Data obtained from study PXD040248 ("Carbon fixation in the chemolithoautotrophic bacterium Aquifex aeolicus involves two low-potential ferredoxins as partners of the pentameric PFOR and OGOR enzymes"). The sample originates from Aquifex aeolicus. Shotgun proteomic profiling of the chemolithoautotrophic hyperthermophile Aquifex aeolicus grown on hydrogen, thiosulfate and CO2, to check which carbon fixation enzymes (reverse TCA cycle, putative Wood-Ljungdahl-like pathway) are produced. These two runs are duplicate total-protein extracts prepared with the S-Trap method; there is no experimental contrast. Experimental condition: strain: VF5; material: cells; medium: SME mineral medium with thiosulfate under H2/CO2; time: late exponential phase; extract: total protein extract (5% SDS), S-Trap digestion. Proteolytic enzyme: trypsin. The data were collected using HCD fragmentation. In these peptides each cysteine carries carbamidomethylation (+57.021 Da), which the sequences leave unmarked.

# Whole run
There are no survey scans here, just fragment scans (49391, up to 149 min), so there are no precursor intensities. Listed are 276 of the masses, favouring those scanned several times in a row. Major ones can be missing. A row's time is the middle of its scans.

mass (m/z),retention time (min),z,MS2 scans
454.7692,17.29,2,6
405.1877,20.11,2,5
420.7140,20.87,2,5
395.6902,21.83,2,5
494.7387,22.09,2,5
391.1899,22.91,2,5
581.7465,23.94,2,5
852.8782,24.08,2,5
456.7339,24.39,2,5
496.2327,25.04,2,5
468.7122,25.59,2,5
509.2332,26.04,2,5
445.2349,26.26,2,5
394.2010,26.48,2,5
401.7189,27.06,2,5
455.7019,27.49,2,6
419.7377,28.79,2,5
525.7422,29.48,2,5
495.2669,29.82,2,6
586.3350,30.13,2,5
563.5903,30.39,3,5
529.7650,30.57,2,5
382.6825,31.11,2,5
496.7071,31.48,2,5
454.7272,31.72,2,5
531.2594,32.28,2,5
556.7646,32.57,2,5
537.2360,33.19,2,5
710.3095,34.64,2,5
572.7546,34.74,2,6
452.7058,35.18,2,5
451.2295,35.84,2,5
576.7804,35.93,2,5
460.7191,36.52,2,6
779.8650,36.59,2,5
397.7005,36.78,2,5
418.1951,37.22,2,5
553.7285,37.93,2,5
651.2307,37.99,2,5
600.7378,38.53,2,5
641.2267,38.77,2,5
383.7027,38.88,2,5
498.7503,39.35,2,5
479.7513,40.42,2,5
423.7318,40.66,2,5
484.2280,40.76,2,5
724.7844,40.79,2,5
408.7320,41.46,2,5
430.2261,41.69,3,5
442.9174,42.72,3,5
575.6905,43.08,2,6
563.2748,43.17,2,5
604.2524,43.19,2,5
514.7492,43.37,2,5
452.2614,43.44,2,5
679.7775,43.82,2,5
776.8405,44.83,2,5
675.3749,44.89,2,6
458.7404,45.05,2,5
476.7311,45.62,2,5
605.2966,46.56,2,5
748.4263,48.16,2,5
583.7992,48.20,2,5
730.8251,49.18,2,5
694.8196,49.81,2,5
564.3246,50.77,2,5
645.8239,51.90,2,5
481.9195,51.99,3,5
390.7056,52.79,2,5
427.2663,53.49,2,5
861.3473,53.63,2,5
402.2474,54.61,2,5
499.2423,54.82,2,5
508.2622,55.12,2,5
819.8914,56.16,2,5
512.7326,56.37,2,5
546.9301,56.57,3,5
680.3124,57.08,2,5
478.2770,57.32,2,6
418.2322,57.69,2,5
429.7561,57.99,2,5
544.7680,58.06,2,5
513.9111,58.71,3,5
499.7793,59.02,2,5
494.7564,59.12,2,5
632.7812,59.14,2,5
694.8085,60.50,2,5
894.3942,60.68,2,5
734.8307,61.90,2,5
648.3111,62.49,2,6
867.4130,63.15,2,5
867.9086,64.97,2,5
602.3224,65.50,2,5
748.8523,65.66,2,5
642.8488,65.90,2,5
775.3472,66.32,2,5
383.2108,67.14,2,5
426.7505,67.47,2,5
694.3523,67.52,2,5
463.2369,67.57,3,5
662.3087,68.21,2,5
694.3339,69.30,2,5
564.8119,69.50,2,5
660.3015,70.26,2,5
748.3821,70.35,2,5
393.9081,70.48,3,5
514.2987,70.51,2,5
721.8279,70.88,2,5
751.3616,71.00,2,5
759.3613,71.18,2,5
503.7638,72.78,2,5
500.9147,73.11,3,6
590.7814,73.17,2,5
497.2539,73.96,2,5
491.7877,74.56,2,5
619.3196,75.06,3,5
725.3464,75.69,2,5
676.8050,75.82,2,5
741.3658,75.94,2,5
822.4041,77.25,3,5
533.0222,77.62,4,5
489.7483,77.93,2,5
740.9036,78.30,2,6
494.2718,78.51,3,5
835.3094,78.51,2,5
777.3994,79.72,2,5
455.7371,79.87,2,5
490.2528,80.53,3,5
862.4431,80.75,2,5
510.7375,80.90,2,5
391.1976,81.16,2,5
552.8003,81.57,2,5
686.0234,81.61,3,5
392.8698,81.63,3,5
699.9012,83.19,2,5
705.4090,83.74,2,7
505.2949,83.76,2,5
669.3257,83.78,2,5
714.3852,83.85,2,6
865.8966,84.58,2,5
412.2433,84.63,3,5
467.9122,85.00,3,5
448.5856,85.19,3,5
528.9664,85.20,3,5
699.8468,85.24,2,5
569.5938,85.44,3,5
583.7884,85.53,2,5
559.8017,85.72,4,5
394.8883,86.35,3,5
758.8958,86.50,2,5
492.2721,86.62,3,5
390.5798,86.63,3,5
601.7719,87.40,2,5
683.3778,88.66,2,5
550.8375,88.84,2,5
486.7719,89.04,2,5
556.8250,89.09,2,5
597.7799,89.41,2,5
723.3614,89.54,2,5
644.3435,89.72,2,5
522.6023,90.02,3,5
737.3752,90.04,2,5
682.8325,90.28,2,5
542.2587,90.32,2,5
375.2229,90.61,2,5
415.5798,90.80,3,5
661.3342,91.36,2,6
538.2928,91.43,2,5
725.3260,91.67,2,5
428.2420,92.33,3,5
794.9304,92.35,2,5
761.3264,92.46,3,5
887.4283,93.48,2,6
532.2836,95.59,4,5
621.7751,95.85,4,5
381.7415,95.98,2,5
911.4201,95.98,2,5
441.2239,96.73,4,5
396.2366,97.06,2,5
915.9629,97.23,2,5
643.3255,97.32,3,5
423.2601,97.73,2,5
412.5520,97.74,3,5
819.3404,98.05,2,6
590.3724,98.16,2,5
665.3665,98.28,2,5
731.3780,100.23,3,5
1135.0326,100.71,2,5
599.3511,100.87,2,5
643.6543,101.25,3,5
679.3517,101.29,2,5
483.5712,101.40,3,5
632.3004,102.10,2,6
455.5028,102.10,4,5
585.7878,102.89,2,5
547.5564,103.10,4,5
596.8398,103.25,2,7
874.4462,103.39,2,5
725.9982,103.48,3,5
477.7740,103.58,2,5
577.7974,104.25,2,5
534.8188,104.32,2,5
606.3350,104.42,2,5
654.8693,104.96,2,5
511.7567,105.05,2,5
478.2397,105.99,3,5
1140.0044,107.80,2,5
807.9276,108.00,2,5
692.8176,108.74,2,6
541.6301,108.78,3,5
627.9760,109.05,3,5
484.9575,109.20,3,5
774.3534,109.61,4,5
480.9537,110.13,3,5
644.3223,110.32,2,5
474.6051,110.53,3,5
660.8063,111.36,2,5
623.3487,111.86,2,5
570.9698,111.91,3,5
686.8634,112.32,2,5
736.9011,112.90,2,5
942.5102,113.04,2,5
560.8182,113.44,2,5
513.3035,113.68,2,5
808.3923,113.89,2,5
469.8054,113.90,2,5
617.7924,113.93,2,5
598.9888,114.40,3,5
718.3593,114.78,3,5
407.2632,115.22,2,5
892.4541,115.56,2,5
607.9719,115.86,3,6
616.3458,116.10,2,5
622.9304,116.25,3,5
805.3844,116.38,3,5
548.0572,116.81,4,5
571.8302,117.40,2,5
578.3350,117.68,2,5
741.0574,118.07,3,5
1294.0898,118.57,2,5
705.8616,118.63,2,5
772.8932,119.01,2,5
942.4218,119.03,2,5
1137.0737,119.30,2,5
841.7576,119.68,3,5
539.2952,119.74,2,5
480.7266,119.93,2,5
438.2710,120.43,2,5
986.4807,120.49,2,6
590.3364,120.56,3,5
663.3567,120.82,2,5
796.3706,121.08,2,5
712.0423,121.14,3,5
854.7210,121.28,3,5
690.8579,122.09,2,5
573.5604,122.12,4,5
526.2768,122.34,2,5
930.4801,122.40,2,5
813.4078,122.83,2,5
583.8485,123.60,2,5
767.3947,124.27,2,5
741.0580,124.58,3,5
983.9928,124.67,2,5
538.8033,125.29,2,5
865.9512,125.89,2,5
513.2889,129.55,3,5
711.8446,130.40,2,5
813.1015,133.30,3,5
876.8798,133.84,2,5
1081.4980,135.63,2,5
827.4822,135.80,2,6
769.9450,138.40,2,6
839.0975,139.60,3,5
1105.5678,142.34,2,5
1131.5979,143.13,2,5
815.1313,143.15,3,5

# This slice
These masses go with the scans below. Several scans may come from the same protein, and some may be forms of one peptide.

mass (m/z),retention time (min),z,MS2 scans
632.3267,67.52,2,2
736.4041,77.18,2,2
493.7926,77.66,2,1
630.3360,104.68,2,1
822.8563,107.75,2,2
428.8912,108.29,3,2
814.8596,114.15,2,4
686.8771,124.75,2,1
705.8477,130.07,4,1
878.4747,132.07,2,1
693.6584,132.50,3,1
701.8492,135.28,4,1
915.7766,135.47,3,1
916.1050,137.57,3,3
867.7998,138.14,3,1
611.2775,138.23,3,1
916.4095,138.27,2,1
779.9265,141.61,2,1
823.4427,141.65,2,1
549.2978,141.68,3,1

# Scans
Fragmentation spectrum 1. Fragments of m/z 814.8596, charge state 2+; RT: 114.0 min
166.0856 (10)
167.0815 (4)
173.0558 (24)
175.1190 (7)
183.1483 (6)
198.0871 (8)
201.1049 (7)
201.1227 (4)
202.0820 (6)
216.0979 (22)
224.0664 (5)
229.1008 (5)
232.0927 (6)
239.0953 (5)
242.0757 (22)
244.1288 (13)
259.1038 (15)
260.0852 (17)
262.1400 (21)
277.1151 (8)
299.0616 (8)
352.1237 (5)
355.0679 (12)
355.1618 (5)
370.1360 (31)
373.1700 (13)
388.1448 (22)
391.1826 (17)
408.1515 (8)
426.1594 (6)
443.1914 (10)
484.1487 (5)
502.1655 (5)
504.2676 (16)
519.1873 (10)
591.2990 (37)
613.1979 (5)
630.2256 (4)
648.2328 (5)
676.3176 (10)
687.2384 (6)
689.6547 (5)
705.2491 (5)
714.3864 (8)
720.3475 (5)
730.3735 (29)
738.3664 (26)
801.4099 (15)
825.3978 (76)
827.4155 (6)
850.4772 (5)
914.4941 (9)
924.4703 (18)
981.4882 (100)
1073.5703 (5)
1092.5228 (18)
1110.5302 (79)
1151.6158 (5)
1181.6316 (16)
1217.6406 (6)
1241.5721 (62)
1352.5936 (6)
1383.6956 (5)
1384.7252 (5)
Fragment assignments: 262.1400 y2, 391.1826 y3, 504.2676 y4, 591.2990 y5, 738.3664 y6, 825.3978 y7, 924.4703 y8, 981.4882 y9, 1110.5302 y10, 1241.5721 y11, 173.0558 b2, 260.0852 b3, 388.1448 b4, 519.1873 b5, 648.2328 b6, 705.2491 b7, 244.1288 y2-H2O, 373.1700 y3-H2O, 1092.5228 y10-H2O, 1352.5936 y12-NH3, 676.3176 y12-H2O++, 242.0757 b3-H2O, 370.1360 b4-H2O, 502.1655 b5-NH3, 687.2384 b7-H2O, 232.0927 a3, 198.0871 SQ-H2O internal, 201.1227 SL internal, 216.0979 SQ internal
Candidate peptides:
- DGSQMEGVSFSLEDK, 0.99
Source protein: (R)-citramalate synthase (cimA, O66682)

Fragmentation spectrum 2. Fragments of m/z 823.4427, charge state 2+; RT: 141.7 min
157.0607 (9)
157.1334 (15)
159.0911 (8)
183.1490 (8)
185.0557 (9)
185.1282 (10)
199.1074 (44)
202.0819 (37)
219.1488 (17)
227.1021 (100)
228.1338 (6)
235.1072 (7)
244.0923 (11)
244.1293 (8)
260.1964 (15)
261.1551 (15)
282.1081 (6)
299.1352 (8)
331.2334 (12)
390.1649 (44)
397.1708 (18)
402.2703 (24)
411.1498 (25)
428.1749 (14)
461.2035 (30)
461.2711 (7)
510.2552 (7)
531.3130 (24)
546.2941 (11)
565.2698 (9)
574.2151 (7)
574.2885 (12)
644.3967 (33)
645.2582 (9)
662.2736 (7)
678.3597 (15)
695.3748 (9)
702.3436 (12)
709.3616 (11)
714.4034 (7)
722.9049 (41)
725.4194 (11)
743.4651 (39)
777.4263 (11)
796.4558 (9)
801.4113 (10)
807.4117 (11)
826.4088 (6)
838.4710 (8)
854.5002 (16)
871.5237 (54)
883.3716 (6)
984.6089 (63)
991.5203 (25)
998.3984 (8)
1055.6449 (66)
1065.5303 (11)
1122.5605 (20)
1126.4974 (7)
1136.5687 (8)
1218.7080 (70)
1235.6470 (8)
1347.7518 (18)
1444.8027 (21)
Fragment assignments: 260.1964 y2, 331.2334 y3, 402.2703 y4, 531.3130 y5, 644.3967 y6, 743.4651 y7, 871.5237 y8, 984.6089 y9, 1055.6449 y10, 1218.7080 y11, 1347.7518 y12, 1444.8027 y13, 722.9049 y13++, 202.0819 b2, 299.1352 b3, 428.1749 b4, 662.2736 b6, 854.5002 y8-NH3, 185.0557 b2-NH3, 282.1081 b3-NH3, 411.1498 b4-NH3, 574.2151 b5-NH3, 199.1074 PE-CO internal, 227.1021 PE internal, 228.1338 QV internal, 235.1072 YA internal, 390.1649 PEY internal, 461.2035 PEYA internal, 574.2885 PEYAL internal, 702.3436 PEYALQ internal
Candidate peptides:
- SNPEYALQVLEAALK, 0.99
Source protein: (R)-citramalate synthase (cimA, O66682)
Probable second peptide in the scan: ALGDAHIVVDMIVQNVSHEGYTDMSFTVNK, 4+, precursor 823.40. Ions: 185.1282 b2, 261.1551 y2, 461.2711 y4, 565.2698 b6, 678.3597 b7, 695.3748 y6, 777.4263 b8, 826.4088 y7, 991.5203 b10, 1122.5605 b11, 1235.6470 b12

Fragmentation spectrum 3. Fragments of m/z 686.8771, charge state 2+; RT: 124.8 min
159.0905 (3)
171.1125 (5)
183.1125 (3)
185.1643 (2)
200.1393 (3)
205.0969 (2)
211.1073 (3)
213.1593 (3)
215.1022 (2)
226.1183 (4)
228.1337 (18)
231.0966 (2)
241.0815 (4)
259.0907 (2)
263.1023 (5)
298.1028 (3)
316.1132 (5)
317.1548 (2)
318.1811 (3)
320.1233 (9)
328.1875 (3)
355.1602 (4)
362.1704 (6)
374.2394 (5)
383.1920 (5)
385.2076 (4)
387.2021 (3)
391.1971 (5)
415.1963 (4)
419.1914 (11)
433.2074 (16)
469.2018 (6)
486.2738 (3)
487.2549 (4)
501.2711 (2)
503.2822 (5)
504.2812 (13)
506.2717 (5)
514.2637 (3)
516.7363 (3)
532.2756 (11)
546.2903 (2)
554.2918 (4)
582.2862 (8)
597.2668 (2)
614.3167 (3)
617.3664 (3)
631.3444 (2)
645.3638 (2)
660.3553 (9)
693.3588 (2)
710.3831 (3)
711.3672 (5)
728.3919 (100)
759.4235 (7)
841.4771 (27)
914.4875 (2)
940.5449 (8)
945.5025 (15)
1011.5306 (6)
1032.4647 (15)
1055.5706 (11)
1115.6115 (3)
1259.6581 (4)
Fragment assignments: 374.2394 y3, 503.2822 y4, 631.3444 y5, 728.3919 y6, 841.4771 y7, 940.5449 y8, 1055.5706 y9, 1259.6581 y11, 171.1125 b2, 318.1811 b3, 433.2074 b4, 532.2756 b5, 645.3638 b6, 614.3167 y5-NH3, 710.3831 y6-H2O, 711.3672 y6-NH3, 415.1963 b4-H2O, 514.2637 b5-H2O, 504.2812 a5, 617.3664 a6, 185.1643 VI-CO internal, 200.1393 NL-CO internal, 205.0969 GF internal, 213.1593 VI internal, 215.1022 DV internal, 226.1183 PQ internal, 228.1337 NL internal, 263.1023 FD internal, 320.1233 GFD internal, 328.1875 DVI internal, 355.1602 PQE internal, 362.1704 FDV internal, 419.1914 GFDV internal, 469.2018 PQEN internal, 582.2862 PQENL internal
Candidate peptides:
- LGFDVIPQENLK, 0.99
Source protein: (R)-citramalate synthase (cimA, O66682)

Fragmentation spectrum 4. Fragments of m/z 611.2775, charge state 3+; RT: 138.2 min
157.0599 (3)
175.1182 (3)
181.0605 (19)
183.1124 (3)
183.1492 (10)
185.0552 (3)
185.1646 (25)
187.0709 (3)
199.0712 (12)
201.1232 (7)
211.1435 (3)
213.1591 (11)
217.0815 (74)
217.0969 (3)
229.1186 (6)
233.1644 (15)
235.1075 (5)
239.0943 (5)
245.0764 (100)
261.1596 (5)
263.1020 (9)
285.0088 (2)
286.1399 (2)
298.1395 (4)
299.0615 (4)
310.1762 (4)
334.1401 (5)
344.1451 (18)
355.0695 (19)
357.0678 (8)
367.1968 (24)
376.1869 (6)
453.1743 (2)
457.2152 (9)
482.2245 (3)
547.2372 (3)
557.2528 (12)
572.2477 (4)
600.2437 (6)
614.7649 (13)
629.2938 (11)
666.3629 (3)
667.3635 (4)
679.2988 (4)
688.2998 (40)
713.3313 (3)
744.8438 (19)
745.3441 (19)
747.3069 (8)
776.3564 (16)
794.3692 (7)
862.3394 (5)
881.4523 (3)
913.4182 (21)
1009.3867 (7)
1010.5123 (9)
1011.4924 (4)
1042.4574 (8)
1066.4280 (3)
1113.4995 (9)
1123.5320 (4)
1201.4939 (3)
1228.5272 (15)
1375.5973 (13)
Fragment assignments: 310.1762 y2, 367.1968 y3, 482.2245 y4, 629.2938 y5, 776.3564 y6, 913.4182 y7, 457.2152 y7++, 1042.4574 y8, 1113.4995 y9, 557.2528 y9++, 1228.5272 y10, 614.7649 y10++, 1375.5973 y11, 688.2998 y11++, 744.8438 y12++, 794.3692 y13++, 245.0764 b2, 344.1451 b3, 679.2988 y11-H2O++, 217.0815 a2, 185.1646 VI-CO internal, 187.0709 DA internal, 201.1232 EV-CO internal, 213.1591 VI internal, 229.1186 EV internal, 233.1644 IF-CO internal, 235.1075 FD-CO internal, 261.1596 IF internal, 263.1020 FD internal, 334.1401 FDA internal, 376.1869 IFD internal, 453.1743 DAEH internal, 745.3441 y12++ isotope
Candidate peptides:
- DEVIFDAEHFFDGYK, 0.99
Source protein: (R)-citramalate synthase (cimA, O66682)

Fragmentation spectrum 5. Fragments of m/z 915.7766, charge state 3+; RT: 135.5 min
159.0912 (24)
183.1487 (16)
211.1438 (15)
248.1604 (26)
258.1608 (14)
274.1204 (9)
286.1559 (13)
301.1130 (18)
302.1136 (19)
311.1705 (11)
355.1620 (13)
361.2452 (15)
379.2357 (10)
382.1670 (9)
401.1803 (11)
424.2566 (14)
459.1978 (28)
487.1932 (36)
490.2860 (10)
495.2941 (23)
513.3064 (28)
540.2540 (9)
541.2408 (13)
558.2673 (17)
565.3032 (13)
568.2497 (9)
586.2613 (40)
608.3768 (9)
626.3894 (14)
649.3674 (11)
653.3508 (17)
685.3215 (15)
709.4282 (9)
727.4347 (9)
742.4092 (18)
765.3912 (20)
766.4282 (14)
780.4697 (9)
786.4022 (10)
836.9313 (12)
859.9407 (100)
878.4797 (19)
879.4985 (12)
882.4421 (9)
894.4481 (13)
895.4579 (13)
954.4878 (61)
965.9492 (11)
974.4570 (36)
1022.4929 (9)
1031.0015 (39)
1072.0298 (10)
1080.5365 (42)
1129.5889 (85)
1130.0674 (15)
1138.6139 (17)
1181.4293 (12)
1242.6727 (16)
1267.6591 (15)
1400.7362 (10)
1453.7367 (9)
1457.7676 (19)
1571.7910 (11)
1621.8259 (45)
Fragment assignments: 248.1604 y2, 361.2452 y3, 490.2860 y4, 653.3508 y5, 766.4282 y6, 1129.5889 y9, 565.3032 y9++, 1242.6727 y10, 1400.7362 y12, 1457.7676 y13, 1571.7910 y14, 786.4022 y14++, 836.9313 y15++, 894.4481 y16++, 974.4570 y17++, 1031.0015 y18++, 1080.5365 y19++, 1130.0674 y20++, 301.1130 b4, 487.1932 b5, 586.2613 b6, 685.3215 b7, 965.9492 y17-NH3++, 1022.4929 y18-NH3++, 1072.0298 y19-NH3++, 568.2497 b6-H2O, 459.1978 a5, 558.2673 a6, 183.1487 LP-CO internal, 211.1438 LP internal, 258.1608 WV-CO internal, 274.1204 LC internal, 286.1559 WV internal, 302.1136 DW internal, 401.1803 DWV internal, 159.0912 immonium W
Candidate peptides:
- GGADWVVLCDTNGGTLPHEIYEITK, 0.99
Source protein: (R)-citramalate synthase (cimA, O66682)

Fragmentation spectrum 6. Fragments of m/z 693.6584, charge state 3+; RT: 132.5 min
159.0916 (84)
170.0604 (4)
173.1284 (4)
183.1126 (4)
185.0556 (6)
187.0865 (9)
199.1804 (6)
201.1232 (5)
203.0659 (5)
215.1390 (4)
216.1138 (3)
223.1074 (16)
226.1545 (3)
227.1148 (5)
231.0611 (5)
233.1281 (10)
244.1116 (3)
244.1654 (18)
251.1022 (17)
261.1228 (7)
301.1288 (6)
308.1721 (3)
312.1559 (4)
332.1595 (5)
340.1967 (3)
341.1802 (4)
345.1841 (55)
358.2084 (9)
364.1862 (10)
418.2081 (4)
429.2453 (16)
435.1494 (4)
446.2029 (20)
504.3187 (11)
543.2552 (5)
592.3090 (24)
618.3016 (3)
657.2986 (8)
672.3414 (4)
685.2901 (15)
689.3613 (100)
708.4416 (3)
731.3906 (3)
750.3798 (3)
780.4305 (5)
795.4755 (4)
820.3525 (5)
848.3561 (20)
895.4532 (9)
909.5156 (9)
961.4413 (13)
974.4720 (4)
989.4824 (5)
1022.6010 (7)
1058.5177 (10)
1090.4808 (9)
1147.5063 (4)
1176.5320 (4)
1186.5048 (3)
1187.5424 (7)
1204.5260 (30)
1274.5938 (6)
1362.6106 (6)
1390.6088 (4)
Fragment assignments: 244.1654 y2, 358.2084 y3, 429.2453 y4, 592.3090 y5, 689.3613 y6, 345.1841 y6++, 989.4824 y9, 231.0611 b2, 435.1494 b4, 685.2901 b6, 848.3561 b7, 961.4413 b8, 1090.4808 b9, 1147.5063 b10, 1204.5260 b11, 1390.6088 b12, 226.1545 y2-H2O, 340.1967 y3-H2O, 341.1802 y3-NH3, 672.3414 y6-NH3, 1186.5048 b11-H2O, 203.0659 a2, 657.2986 a6, 1176.5320 a11, 1362.6106 a12, 233.1281 PY-CO internal, 261.1228 PY internal, 301.1288 HY internal, 308.1721 GIH internal, 332.1595 PYA internal, 446.2029 PYAN internal, 543.2552 HYIE internal, 159.0916 immonium W
Candidate peptides:
- DDFGIHYIEGGWPYANPK, 0.99
Source protein: (R)-citramalate synthase (cimA, O66682)

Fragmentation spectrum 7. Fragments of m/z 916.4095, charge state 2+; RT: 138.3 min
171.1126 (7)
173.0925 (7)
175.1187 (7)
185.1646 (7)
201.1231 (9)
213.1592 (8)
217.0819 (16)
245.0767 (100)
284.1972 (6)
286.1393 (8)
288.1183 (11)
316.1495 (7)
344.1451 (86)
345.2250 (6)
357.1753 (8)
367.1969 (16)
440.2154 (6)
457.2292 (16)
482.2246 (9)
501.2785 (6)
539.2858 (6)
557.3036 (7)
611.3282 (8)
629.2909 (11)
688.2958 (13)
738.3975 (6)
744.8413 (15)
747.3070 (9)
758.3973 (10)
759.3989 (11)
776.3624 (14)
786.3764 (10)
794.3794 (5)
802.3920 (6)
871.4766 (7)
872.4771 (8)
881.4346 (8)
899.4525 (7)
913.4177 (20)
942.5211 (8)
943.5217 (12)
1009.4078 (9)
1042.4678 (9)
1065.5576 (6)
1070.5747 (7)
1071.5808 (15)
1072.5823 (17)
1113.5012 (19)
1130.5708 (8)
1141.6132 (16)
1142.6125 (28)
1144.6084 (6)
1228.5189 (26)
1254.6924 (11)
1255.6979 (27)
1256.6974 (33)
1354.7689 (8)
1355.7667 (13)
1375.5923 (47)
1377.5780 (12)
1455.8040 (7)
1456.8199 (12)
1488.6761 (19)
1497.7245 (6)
Same neutral mass as scan 4, at another charge and at about the same time. The peaks in common include scan 4's y7, y8, y9, y10, y11, y11++, y12++ and y13++.
Fragment assignments: 367.1969 y3, 482.2246 y4, 629.2909 y5, 776.3624 y6, 913.4177 y7, 1042.4678 y8, 1113.5012 y9, 1228.5189 y10, 1375.5923 y11, 688.2958 y11++, 1488.6761 y12, 744.8413 y12++, 794.3794 y13++, 245.0767 b2, 344.1451 b3, 457.2292 b4, 217.0819 a2, 316.1495 a3, 185.1646 VI-CO internal, 213.1592 VI internal
Candidate peptides:
- DEVIFDAEHFFDGYK, 0.99
Source protein: (R)-citramalate synthase (cimA, O66682)

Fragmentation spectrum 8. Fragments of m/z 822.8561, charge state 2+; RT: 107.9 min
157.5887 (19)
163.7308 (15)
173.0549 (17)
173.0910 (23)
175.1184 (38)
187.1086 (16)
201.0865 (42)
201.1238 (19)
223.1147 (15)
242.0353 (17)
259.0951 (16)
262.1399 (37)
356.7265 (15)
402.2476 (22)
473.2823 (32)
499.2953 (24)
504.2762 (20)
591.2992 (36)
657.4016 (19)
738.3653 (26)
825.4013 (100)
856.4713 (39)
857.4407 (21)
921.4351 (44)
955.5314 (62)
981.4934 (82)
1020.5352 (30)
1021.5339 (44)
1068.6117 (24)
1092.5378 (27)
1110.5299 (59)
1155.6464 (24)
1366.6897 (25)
Relative to scan 1, the neutral mass is about 15.99 Da heavier. Recurring here: that scan's b2, y2, y4, y5, y6, y7, y9 and y10.
Fragment assignments: 262.1399 y2, 504.2762 y4, 591.2992 y5, 738.3653 y6, 825.4013 y7, 981.4934 y9, 1110.5299 y10, 173.0549 b2, 1092.5378 y10-H2O
Candidate peptides:
- DGSQM(ox)EGVSFSLEDK, 0.99
Source protein: (R)-citramalate synthase (cimA, O66682)

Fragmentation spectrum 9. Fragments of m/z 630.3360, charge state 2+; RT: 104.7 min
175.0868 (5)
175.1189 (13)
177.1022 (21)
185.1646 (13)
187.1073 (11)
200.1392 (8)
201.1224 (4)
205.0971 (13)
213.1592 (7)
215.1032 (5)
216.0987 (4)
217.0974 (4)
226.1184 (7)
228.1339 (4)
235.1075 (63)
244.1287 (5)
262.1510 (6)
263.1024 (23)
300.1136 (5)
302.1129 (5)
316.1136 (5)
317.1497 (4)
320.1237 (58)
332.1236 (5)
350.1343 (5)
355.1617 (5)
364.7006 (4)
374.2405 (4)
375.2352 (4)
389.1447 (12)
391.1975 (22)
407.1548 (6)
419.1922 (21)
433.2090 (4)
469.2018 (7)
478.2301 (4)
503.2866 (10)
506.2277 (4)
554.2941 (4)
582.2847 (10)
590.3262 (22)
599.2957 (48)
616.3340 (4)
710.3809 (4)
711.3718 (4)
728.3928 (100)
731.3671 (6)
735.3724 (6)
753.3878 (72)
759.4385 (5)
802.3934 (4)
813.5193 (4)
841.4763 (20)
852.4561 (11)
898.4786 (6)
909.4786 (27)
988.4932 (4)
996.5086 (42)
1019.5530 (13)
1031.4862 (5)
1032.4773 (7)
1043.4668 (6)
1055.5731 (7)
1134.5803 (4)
Compared with scan 3, this peptide measures about 113.08 Da lighter. Shared peaks include that scan's y3, y4, y6, y7 and y9. Moved by the same mass: scan 3's b3 to 205.0971 (b2 here), b4 to 320.1237 (b3 here), b5 to 419.1922 (b4 here).
Fragment assignments: 374.2405 y3, 503.2866 y4, 728.3928 y6, 364.7006 y6++, 841.4763 y7, 1055.5731 y9, 205.0971 b2, 320.1237 b3, 419.1922 b4, 710.3809 y6-H2O, 711.3718 y6-NH3, 302.1129 b3-H2O, 177.1022 a2, 391.1975 a4, 355.1617 PQE internal, 469.2018 PQEN internal, 582.2847 PQENL internal
Candidate peptides:
- GFDVIPQENLK, 0.99
Source protein: (R)-citramalate synthase (cimA, O66682)

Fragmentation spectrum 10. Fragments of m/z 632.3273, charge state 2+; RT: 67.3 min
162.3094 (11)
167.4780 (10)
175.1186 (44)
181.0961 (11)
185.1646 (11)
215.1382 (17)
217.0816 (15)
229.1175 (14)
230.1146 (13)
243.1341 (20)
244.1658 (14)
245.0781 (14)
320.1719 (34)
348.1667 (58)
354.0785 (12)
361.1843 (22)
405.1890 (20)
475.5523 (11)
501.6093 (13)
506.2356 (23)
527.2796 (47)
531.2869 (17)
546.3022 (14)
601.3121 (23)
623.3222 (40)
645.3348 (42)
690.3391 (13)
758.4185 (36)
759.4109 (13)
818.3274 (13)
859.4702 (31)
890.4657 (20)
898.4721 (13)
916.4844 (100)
Fragment assignments: 175.1186 y1, 361.1843 y3, 531.2869 y5, 645.3348 y6, 758.4185 y7, 859.4702 y8, 916.4844 y9, 527.2796 y10++, 348.1667 b3, 405.1890 b4, 506.2356 b5, 898.4721 y9-H2O, 601.3121 b6-H2O, 320.1719 a3, 623.3222 parent-H2O++, 215.1382 TI internal
Candidate peptides:
- (pyro)-QVHGTINGIGER, 0.99
Source protein: (R)-citramalate synthase (cimA, O66682)

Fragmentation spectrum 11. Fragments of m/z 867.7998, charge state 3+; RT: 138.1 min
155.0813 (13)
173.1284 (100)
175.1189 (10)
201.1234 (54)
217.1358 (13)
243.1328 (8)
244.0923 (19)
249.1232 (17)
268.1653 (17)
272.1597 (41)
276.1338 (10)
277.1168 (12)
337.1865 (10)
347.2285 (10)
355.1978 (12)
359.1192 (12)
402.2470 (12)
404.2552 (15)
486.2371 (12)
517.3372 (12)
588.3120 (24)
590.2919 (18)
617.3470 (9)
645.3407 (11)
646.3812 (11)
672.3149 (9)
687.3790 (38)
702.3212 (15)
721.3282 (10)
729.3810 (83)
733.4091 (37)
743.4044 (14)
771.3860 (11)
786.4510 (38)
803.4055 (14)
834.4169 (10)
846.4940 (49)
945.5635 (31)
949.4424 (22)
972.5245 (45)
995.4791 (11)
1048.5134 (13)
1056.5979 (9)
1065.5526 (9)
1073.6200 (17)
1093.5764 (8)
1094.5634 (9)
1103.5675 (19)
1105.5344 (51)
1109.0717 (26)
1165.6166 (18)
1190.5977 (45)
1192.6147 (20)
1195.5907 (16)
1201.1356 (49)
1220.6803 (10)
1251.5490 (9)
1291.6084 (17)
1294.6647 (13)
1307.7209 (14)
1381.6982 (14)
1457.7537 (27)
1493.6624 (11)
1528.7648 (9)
Fragment assignments: 347.2285 y3, 404.2552 y4, 517.3372 y5, 646.3812 y6, 733.4091 y7, 846.4940 y8, 945.5635 y9, 1073.6200 y10, 1220.6803 y11, 1307.7209 y12, 1065.5526 y19++, 1109.0717 y20++, 1165.6166 y21++, 1201.1356 y22++, 201.1234 b2, 272.1597 b3, 743.4044 b7, 1195.5907 b11, 1294.6647 b12, 1381.6982 b13, 1528.7648 b14, 1056.5979 y10-NH3, 1192.6147 y22-NH3++, 173.1284 a2, 243.1328 EL internal, 276.1338 FQ internal
Candidate peptides:
- TVALSDRPPEEVSFQVLSELGSIK, 0.99
Source protein: Uncharacterized protein aq_1923 (aq_1923, O67752)

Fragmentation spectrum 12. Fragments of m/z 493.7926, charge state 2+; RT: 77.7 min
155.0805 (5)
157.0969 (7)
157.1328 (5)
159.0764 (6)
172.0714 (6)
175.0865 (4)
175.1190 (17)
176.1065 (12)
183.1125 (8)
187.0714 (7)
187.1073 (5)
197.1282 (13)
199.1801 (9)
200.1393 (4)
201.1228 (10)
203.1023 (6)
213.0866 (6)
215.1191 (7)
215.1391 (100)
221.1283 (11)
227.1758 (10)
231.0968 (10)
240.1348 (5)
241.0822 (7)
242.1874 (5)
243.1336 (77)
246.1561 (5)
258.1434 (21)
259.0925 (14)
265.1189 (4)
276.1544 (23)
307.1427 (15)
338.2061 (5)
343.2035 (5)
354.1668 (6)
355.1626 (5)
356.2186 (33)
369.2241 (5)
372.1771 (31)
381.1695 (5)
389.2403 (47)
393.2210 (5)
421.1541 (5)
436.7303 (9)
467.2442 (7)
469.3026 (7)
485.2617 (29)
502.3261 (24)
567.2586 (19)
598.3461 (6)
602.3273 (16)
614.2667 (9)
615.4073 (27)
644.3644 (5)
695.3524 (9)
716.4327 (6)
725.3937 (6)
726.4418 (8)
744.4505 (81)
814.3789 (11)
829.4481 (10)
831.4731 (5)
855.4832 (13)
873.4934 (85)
Fragment assignments: 276.1544 y2, 389.2403 y3, 502.3261 y4, 615.4073 y5, 744.4505 y6, 873.4934 y7, 243.1336 b2, 372.1771 b3, 485.2617 b4, 598.3461 b5, 258.1434 y2-H2O, 726.4418 y6-H2O, 855.4832 y7-H2O, 354.1668 b3-H2O, 215.1391 a2, 199.1801 II-CO internal, 227.1758 II internal, 231.0968 EE-CO internal, 241.0822 EE-H2O internal, 259.0925 EE internal, 338.2061 EII-H2O internal, 356.2186 EII internal, 469.3026 EIII internal
Candidate peptides:
- IEEIIIEK, 0.99
Source protein: Uncharacterized protein aq_1923 (aq_1923, O67752)

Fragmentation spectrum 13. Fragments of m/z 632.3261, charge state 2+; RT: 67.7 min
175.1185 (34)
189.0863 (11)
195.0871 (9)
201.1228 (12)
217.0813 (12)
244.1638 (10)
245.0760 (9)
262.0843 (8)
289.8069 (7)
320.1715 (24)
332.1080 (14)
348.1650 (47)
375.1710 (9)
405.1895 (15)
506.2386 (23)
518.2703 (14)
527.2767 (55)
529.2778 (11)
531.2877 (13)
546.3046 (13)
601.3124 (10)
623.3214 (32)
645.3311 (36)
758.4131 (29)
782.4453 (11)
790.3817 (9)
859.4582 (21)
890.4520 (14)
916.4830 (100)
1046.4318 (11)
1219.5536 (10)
The same precursor as scan 10 and at about the same time. Shared peaks include that scan's b5, y1, y5, y6, y7, y8, y9 and y10++.
Fragment assignments: 175.1185 y1, 531.2877 y5, 645.3311 y6, 758.4131 y7, 859.4582 y8, 916.4830 y9, 527.2767 y10++, 348.1650 b3, 405.1895 b4, 506.2386 b5, 790.3817 b8, 518.2703 y10-H2O++, 601.3124 b6-H2O, 320.1715 a3, 623.3214 parent-H2O++, 195.0871 HG internal
Candidate peptides:
- (pyro)-QVHGTINGIGER, 0.99
Source protein: (R)-citramalate synthase (cimA, O66682)

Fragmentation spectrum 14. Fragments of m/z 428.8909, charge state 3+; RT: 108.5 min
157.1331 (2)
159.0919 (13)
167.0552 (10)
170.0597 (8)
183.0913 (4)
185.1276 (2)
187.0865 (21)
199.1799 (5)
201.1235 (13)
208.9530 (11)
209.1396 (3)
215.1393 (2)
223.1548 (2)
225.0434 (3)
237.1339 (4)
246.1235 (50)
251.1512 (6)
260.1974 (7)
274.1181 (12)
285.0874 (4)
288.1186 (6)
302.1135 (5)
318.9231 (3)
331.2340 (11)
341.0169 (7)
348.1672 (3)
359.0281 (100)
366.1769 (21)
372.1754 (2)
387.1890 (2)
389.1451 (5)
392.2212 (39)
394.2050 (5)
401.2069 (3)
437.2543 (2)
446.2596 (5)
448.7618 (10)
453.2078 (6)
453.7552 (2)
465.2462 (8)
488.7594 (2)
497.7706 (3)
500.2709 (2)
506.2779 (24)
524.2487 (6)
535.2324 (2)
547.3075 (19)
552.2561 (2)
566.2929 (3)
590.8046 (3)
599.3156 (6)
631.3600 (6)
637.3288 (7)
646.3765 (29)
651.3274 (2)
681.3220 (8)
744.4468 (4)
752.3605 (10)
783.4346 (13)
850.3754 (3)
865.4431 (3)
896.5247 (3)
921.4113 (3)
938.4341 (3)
Fragment assignments: 260.1974 y2, 331.2340 y3, 446.2596 y4, 547.3075 y5, 646.3765 y6, 783.4346 y7, 392.2212 y7++, 896.5247 y8, 448.7618 y8++, 506.2779 y9++, 599.3156 y10++, 274.1181 b2, 389.1451 b3, 590.8046 y10-NH3++, 246.1235 a2, 157.1331 AL-CO internal, 185.1276 AL internal, 201.1235 VT internal, 209.1396 HV-CO internal, 223.1548 LH-CO internal, 237.1339 HV internal, 251.1512 LH internal, 288.1186 TDA internal, 302.1135 WD internal, 366.1769 DLH internal, 387.1890 VTDA internal, 453.2078 HVTD internal, 465.2462 DLHV internal, 552.2561 WDLH internal, 159.0919 immonium W
Candidate peptides:
- SWDLHVTDALK, 0.99
Source protein: (R)-citramalate synthase (cimA, O66682)

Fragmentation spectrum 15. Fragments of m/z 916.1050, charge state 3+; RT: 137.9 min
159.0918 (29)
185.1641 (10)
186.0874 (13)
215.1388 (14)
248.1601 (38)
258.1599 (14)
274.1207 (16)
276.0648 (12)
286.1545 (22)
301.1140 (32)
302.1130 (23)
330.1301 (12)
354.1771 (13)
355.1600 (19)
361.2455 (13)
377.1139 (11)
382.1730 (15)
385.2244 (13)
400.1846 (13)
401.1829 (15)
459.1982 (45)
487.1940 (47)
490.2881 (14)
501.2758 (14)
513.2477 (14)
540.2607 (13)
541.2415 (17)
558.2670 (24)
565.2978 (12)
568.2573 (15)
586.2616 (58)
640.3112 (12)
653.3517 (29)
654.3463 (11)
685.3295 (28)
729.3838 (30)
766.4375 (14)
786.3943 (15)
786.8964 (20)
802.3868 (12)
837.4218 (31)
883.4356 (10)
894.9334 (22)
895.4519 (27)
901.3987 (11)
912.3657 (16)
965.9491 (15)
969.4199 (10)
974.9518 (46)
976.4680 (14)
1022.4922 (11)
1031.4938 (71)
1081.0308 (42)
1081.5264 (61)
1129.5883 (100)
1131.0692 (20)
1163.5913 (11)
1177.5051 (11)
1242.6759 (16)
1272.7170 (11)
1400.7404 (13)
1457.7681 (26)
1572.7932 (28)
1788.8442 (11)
Against scan 5, this peptide measures about 0.99 Da heavier. Recurring here: that scan's y4, y5, y6, y9, y9++, y10, y12 and y13. Moved by the same mass, divided by the ion's charge: scan 5's y14 to 1572.7932, y14++ to 786.8964, y15++ to 837.4218, y16++ to 894.9334, y17++ to 974.9518.
Fragment assignments: 248.1601 y2, 361.2455 y3, 490.2881 y4, 653.3517 y5, 766.4375 y6, 1129.5883 y9, 565.2978 y9++, 1242.6759 y10, 1400.7404 y12, 1457.7681 y13, 729.3838 y13++, 1572.7932 y14, 786.8964 y14++, 837.4218 y15++, 894.9334 y16++, 974.9518 y17++, 1031.4938 y18++, 1081.0308 y19++, 186.0874 b3, 301.1140 b4, 487.1940 b5, 586.2616 b6, 685.3295 b7, 965.9491 y17-H2O++, 1022.4922 y18-H2O++, 568.2573 b6-H2O, 459.1982 a5, 558.2670 a6, 215.1388 TL internal, 258.1599 WV-CO internal, 274.1207 LC internal, 276.0648 CD internal, 286.1545 WV internal, 302.1130 DW internal, 377.1139 CDT internal, 385.2244 WVV internal, 401.1829 DWV internal, 640.3112 PHEIY internal, 159.0918 immonium W, 1081.5264 y19++ isotope
Candidate peptides:
- GGADWVVLCDTN(deam)GGTLPHEIYEITK, 0.99
Source protein: (R)-citramalate synthase (cimA, O66682)

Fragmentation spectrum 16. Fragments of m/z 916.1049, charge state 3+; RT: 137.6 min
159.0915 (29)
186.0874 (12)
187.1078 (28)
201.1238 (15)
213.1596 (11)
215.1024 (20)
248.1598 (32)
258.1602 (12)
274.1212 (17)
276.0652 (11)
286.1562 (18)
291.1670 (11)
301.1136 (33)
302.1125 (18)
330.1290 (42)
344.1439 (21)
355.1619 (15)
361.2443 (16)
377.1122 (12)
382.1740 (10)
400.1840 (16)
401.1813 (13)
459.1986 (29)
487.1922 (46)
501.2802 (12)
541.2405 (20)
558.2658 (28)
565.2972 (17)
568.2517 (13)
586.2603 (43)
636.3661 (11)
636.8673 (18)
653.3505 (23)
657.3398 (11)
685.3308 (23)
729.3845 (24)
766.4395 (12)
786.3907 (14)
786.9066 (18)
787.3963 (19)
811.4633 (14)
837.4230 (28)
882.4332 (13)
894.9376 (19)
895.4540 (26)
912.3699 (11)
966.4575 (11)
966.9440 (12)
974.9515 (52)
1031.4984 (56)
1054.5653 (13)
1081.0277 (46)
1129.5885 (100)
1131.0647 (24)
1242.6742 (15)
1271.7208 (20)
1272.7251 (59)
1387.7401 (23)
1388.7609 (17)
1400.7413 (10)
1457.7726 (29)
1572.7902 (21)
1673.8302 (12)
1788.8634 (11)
Same precursor as scan 15 and at about the same time. Recurring here: scan 15's y13, y13++, y14, y15++, y16++, y17++, y18++ and y19++.
Fragment assignments: 248.1598 y2, 361.2443 y3, 653.3505 y5, 766.4395 y6, 1129.5885 y9, 565.2972 y9++, 1242.6742 y10, 1400.7413 y12, 1457.7726 y13, 729.3845 y13++, 1572.7902 y14, 1673.8302 y15, 837.4230 y15++, 1788.8634 y16, 894.9376 y16++, 974.9515 y17++, 1031.4984 y18++, 1081.0277 y19++, 186.0874 b3, 301.1136 b4, 487.1922 b5, 586.2603 b6, 685.3308 b7, 568.2517 b6-H2O, 459.1986 a5, 558.2658 a6, 657.3398 a7, 213.1596 VL internal, 258.1602 WV-CO internal, 274.1212 LC internal, 276.0652 CD internal, 286.1562 WV internal, 302.1125 DW internal, 377.1122 CDT internal, 401.1813 DWV internal, 159.0915 immonium W
Candidate peptides:
- GGADWVVLCDTN(deam)GGTLPHEIYEITK, 0.99
Source protein: (R)-citramalate synthase (cimA, O66682)

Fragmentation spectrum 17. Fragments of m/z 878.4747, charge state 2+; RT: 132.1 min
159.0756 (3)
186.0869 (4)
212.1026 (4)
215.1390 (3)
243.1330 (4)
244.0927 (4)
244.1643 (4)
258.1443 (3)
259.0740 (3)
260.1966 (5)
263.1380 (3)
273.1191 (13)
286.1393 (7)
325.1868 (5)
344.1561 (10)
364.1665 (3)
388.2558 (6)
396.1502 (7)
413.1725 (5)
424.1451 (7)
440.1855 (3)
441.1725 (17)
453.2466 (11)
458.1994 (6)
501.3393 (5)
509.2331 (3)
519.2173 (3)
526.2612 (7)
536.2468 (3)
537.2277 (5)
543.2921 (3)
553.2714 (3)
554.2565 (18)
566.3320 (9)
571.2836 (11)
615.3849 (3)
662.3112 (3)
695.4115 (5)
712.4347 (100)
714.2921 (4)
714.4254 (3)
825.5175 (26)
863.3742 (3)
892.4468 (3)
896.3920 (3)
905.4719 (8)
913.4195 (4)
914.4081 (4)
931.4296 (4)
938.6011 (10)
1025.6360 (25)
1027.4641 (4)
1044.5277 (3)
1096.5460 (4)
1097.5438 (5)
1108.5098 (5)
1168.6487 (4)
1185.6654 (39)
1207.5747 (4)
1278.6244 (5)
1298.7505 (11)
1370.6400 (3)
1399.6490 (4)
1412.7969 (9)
Fragment assignments: 260.1966 y2, 388.2558 y3, 501.3393 y4, 615.3849 y5, 712.4347 y6, 825.5175 y7, 938.6011 y8, 1025.6360 y9, 1185.6654 y10, 1298.7505 y11, 1412.7969 y12, 159.0756 b2, 273.1191 b3, 344.1561 b4, 458.1994 b5, 571.2836 b6, 931.4296 b9, 695.4115 y6-NH3, 1168.6487 y10-NH3, 440.1855 b5-H2O, 441.1725 b5-NH3, 553.2714 b6-H2O, 554.2565 b6-NH3, 714.2921 b7-NH3, 913.4195 b9-H2O, 914.4081 b9-NH3, 543.2921 a6, 186.0869 NA internal, 212.1026 PN internal, 325.1868 IPN internal, 453.2466 PNLQ internal, 566.3320 PNLQL internal
Candidate peptides:
- TGNANLCSIIPNLQLK, 0.99
Source protein: (R)-citramalate synthase (cimA, O66682)

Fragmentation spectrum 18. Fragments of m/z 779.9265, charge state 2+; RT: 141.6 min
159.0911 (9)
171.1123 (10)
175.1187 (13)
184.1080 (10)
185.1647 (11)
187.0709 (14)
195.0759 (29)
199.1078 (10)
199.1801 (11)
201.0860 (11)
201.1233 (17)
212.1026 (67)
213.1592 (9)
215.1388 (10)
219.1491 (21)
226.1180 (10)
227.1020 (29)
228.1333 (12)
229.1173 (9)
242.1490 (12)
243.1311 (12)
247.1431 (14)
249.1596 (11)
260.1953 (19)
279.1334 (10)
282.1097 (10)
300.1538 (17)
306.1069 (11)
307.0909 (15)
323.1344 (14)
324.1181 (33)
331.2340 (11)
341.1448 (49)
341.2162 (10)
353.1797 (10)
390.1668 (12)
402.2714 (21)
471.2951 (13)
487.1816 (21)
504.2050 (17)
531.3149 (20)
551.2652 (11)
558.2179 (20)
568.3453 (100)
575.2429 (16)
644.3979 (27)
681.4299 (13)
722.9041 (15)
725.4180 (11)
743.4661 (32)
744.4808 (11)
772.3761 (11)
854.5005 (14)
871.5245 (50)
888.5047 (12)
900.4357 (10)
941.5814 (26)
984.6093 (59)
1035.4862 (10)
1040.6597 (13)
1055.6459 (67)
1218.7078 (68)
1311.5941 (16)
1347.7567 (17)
Relative to scan 2, the neutral mass is about 87.03 Da lighter. The peaks in common include that scan's y6, y7, y8, y9, y10, y11, y12 and y13++. Moved by the same mass: that scan's b3 to 212.1026 (b2 here), b4 to 341.1448 (b3 here), b6 to 575.2429 (b5 here).
Fragment assignments: 260.1953 y2, 331.2340 y3, 402.2714 y4, 531.3149 y5, 644.3979 y6, 743.4661 y7, 871.5245 y8, 984.6093 y9, 1055.6459 y10, 1218.7078 y11, 1347.7567 y12, 722.9041 y13++, 212.1026 b2, 341.1448 b3, 504.2050 b4, 575.2429 b5, 854.5005 y8-NH3, 195.0759 b2-NH3, 323.1344 b3-H2O, 324.1181 b3-NH3, 487.1816 b4-NH3, 558.2179 b5-NH3, 184.1080 a2, 185.1647 VL-CO internal, 199.1078 PE-CO internal, 201.0860 EA internal, 213.1592 VL internal, 227.1020 PE internal, 228.1333 QV internal, 242.1490 LQ internal, 341.2162 LQV internal, 390.1668 PEY internal
Candidate peptides:
- NPEYALQVLEAALK, 0.99
Source protein: (R)-citramalate synthase (cimA, O66682)

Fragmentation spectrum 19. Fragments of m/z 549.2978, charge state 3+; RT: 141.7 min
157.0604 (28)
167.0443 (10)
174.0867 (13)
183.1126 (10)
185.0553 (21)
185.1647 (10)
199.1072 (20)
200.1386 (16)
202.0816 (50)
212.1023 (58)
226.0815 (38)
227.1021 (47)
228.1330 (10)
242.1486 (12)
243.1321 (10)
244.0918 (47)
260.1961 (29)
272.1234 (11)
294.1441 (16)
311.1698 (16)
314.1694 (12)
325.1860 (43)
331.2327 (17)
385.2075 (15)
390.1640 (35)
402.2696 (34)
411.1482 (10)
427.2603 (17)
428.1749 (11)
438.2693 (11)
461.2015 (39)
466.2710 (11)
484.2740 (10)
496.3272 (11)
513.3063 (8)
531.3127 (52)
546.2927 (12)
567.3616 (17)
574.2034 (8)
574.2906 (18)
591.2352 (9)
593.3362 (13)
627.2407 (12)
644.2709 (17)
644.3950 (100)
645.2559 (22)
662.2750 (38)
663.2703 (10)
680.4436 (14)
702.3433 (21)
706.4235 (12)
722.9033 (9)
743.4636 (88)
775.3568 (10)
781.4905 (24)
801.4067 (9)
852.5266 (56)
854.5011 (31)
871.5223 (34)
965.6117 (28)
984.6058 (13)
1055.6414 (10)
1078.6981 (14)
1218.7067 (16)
Same neutral mass as scan 2, at another charge and at about the same time. Shared peaks include scan 2's y5, y6, y7, y8, y9, y10, y11 and y13++.
Fragment assignments: 260.1961 y2, 331.2327 y3, 402.2696 y4, 531.3127 y5, 644.3950 y6, 743.4636 y7, 871.5223 y8, 984.6058 y9, 1055.6414 y10, 1218.7067 y11, 722.9033 y13++, 202.0816 b2, 428.1749 b4, 591.2352 b5, 662.2750 b6, 775.3568 b7, 513.3063 y5-H2O, 854.5011 y8-NH3, 427.2603 y8-H2O++, 185.0553 b2-NH3, 411.1482 b4-NH3, 644.2709 b6-H2O, 174.0867 a2, 199.1072 PE-CO internal, 200.1386 QV-CO internal, 212.1023 NP internal, 227.1021 PE internal, 228.1330 QV internal, 242.1486 LQ internal, 243.1321 LE internal, 272.1234 EAA internal, 314.1694 LEA internal, 385.2075 LEAA internal, 390.1640 PEY internal, 461.2015 PEYA internal, 702.3433 PEYALQ internal
Candidate peptides:
- SNPEYALQVLEAALK, 0.99
Source protein: (R)-citramalate synthase (cimA, O66682)
Probable second peptide in the scan: ENIPNLLATLAHVIK, 3+, precursor 549.33. Ions: 244.0918 b2, 567.3616 y5, 680.4436 y6, 781.4905 y7, 852.5266 y8, 965.6117 y9, 1078.6981 y10

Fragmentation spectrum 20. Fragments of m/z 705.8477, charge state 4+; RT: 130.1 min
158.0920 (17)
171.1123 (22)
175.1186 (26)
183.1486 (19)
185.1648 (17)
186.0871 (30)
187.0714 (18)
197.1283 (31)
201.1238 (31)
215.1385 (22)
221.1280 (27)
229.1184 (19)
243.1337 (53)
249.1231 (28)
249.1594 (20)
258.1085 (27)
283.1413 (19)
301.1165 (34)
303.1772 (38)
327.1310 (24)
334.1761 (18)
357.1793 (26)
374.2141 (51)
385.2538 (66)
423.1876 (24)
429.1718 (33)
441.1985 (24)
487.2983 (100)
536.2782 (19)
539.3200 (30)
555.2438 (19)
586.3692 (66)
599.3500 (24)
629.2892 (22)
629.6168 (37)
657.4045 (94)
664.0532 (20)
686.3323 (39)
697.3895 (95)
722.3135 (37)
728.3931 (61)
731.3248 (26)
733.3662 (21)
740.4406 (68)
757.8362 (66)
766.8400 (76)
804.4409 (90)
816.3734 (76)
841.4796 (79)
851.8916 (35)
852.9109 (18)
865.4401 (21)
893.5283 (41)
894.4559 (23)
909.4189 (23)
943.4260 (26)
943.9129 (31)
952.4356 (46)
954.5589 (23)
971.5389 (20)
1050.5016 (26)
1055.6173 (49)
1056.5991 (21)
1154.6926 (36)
Fragment assignments: 175.1186 y1, 303.1772 y3, 374.2141 y4, 487.2983 y5, 586.3692 y6, 657.4045 y7, 804.4409 y8, 187.0714 b2, 301.1165 b3, 731.3248 b14++, 766.8400 b15++, 816.3734 b16++, 851.8916 b17++, 952.4356 b19++, 158.0920 y1-NH3, 740.4406 y8-CH4SO, 722.3135 b14-H2O++, 757.8362 b15-H2O++, 943.4260 b19-H2O++, 943.9129 b19-NH3++, 171.1123 GI internal, 186.0871 AN internal, 201.1238 SL internal
Candidate peptides:
- DANVGIHAHNDSETAVANSLM(ox)AVLAGAR, 0.99
Source protein: (R)-citramalate synthase (cimA, O66682)

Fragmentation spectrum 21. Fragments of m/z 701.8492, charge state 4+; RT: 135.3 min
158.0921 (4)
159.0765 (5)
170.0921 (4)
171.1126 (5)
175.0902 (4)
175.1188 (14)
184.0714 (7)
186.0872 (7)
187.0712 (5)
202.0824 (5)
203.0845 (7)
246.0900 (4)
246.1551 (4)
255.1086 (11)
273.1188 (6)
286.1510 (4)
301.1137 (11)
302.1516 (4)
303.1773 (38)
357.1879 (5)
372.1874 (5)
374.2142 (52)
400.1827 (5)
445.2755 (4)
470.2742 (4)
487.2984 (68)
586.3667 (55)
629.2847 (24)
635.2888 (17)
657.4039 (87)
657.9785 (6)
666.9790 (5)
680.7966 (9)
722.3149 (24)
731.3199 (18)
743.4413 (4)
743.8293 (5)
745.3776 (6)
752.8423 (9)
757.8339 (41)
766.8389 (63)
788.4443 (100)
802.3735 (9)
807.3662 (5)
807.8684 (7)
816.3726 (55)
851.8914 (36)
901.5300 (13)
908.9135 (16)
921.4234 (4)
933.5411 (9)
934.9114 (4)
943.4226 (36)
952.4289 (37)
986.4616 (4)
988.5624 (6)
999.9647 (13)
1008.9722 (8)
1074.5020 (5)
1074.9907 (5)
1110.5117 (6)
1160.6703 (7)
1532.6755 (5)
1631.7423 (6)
Compared with scan 20, the neutral mass is about 15.99 Da lighter. The peaks in common include scan 20's b17++, b19++, y1, y3, y4, y5, y6 and y7. Moved by the same mass: scan 20's y8 to 788.4443.
Fragment assignments: 175.1188 y1, 246.1551 y2, 303.1773 y3, 374.2142 y4, 487.2984 y5, 586.3667 y6, 657.4039 y7, 788.4443 y8, 901.5300 y9, 988.5624 y10, 187.0712 b2, 301.1137 b3, 400.1827 b4, 680.7966 b13++, 731.3199 b14++, 1532.6755 b15, 766.8389 b15++, 1631.7423 b16, 816.3726 b16++, 851.8914 b17++, 908.9135 b18++, 952.4289 b19++, 635.2888 b19+++, 1008.9722 b20++, 158.0921 y1-NH3, 286.1510 y3-NH3, 357.1879 y4-NH3, 470.2742 y5-NH3, 722.3149 b14-H2O++, 757.8339 b15-H2O++, 807.3662 b16-H2O++, 943.4226 b19-H2O++, 999.9647 b20-H2O++, 159.0765 a2, 273.1188 a3, 372.1874 a4, 171.1126 GI internal, 175.0902 MA-CO internal, 184.0714 NS-H2O internal, 186.0872 AN internal, 202.0824 NS internal, 203.0845 MA internal, 302.1516 MAV internal, 807.8684 b16-H2O++ isotope
Candidate peptides:
- DANVGIHAHNDSETAVANSLMAVLAGAR, 0.99
Source protein: (R)-citramalate synthase (cimA, O66682)

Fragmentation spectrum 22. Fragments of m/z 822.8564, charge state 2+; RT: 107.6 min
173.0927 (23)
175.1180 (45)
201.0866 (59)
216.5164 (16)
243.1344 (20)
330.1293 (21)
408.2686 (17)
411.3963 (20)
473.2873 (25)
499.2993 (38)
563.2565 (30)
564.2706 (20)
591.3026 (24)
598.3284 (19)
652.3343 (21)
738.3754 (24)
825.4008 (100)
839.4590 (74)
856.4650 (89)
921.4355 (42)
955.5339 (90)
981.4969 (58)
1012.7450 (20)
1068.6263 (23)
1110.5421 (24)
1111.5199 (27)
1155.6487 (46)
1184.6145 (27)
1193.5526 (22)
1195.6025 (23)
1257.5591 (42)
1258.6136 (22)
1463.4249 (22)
The same precursor as scan 8 and at about the same time. Shared peaks include that scan's y5, y6, y7, y9 and y10.
Fragment assignments: 591.3026 y5, 738.3754 y6, 825.4008 y7, 981.4969 y9, 1110.5421 y10, 1257.5591 y11
Candidate peptides:
- DGSQM(ox)EGVSFSLEDK, 0.90
Source protein: (R)-citramalate synthase (cimA, O66682)

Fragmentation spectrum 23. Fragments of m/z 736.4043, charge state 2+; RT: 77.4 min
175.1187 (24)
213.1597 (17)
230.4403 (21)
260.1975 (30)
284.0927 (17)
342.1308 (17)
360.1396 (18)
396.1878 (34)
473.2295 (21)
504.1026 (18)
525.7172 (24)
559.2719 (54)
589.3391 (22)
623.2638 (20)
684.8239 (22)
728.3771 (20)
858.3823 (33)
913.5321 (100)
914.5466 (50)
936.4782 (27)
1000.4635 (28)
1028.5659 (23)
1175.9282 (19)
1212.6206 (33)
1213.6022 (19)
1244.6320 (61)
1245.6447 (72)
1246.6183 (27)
Fragment assignments: 260.1975 y2, 913.5321 y8, 1028.5659 y9, 1244.6320 y11, 559.2719 b5, 1212.6206 b11, 342.1308 EDP internal, 1245.6447 y11 isotope
Candidate peptides:
- KVSEDPQVESLIK, 0.90
Source protein: (R)-citramalate synthase (cimA, O66682)

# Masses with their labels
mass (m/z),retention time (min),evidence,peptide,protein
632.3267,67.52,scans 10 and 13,(pyro)-QVHGTINGIGER,cimA
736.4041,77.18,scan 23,KVSEDPQVESLIK,cimA
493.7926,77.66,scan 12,IEEIIIEK,aq_1923
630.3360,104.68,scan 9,GFDVIPQENLK,cimA
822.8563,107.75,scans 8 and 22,DGSQM(ox)EGVSFSLEDK,cimA
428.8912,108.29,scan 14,SWDLHVTDALK,cimA
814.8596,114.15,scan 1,DGSQMEGVSFSLEDK,cimA
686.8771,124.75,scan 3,LGFDVIPQENLK,cimA
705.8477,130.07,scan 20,DANVGIHAHNDSETAVANSLM(ox)AVLAGAR,cimA
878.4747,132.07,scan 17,TGNANLCSIIPNLQLK,cimA
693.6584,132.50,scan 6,DDFGIHYIEGGWPYANPK,cimA
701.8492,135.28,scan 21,DANVGIHAHNDSETAVANSLMAVLAGAR,cimA
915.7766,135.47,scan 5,GGADWVVLCDTNGGTLPHEIYEITK,cimA
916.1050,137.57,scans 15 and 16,GGADWVVLCDTN(deam)GGTLPHEIYEITK,cimA
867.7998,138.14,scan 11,TVALSDRPPEEVSFQVLSELGSIK,aq_1923
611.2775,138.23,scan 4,DEVIFDAEHFFDGYK,cimA
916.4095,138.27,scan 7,DEVIFDAEHFFDGYK,cimA
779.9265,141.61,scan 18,NPEYALQVLEAALK,cimA
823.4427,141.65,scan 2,SNPEYALQVLEAALK,cimA
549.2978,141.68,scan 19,SNPEYALQVLEAALK,cimA

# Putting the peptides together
- Scans 1, 2, 3, 4, 5, 6, 7, 8, 9, 10, 13, 14, 15, 16, 17, 18, 19, 20, 21, 22 and 23: 13 peptides of (R)-citramalate synthase (cimA, O66682). These scans cover residues 14-28, 36-53, 83-95, 107-117, 139-193 and 201-268 of its 528 residues.
- Scans 11 and 12: 2 peptides of Uncharacterized protein aq_1923 (aq_1923, O67752). These scans cover residues 78-85 and 165-188 of its 296 residues.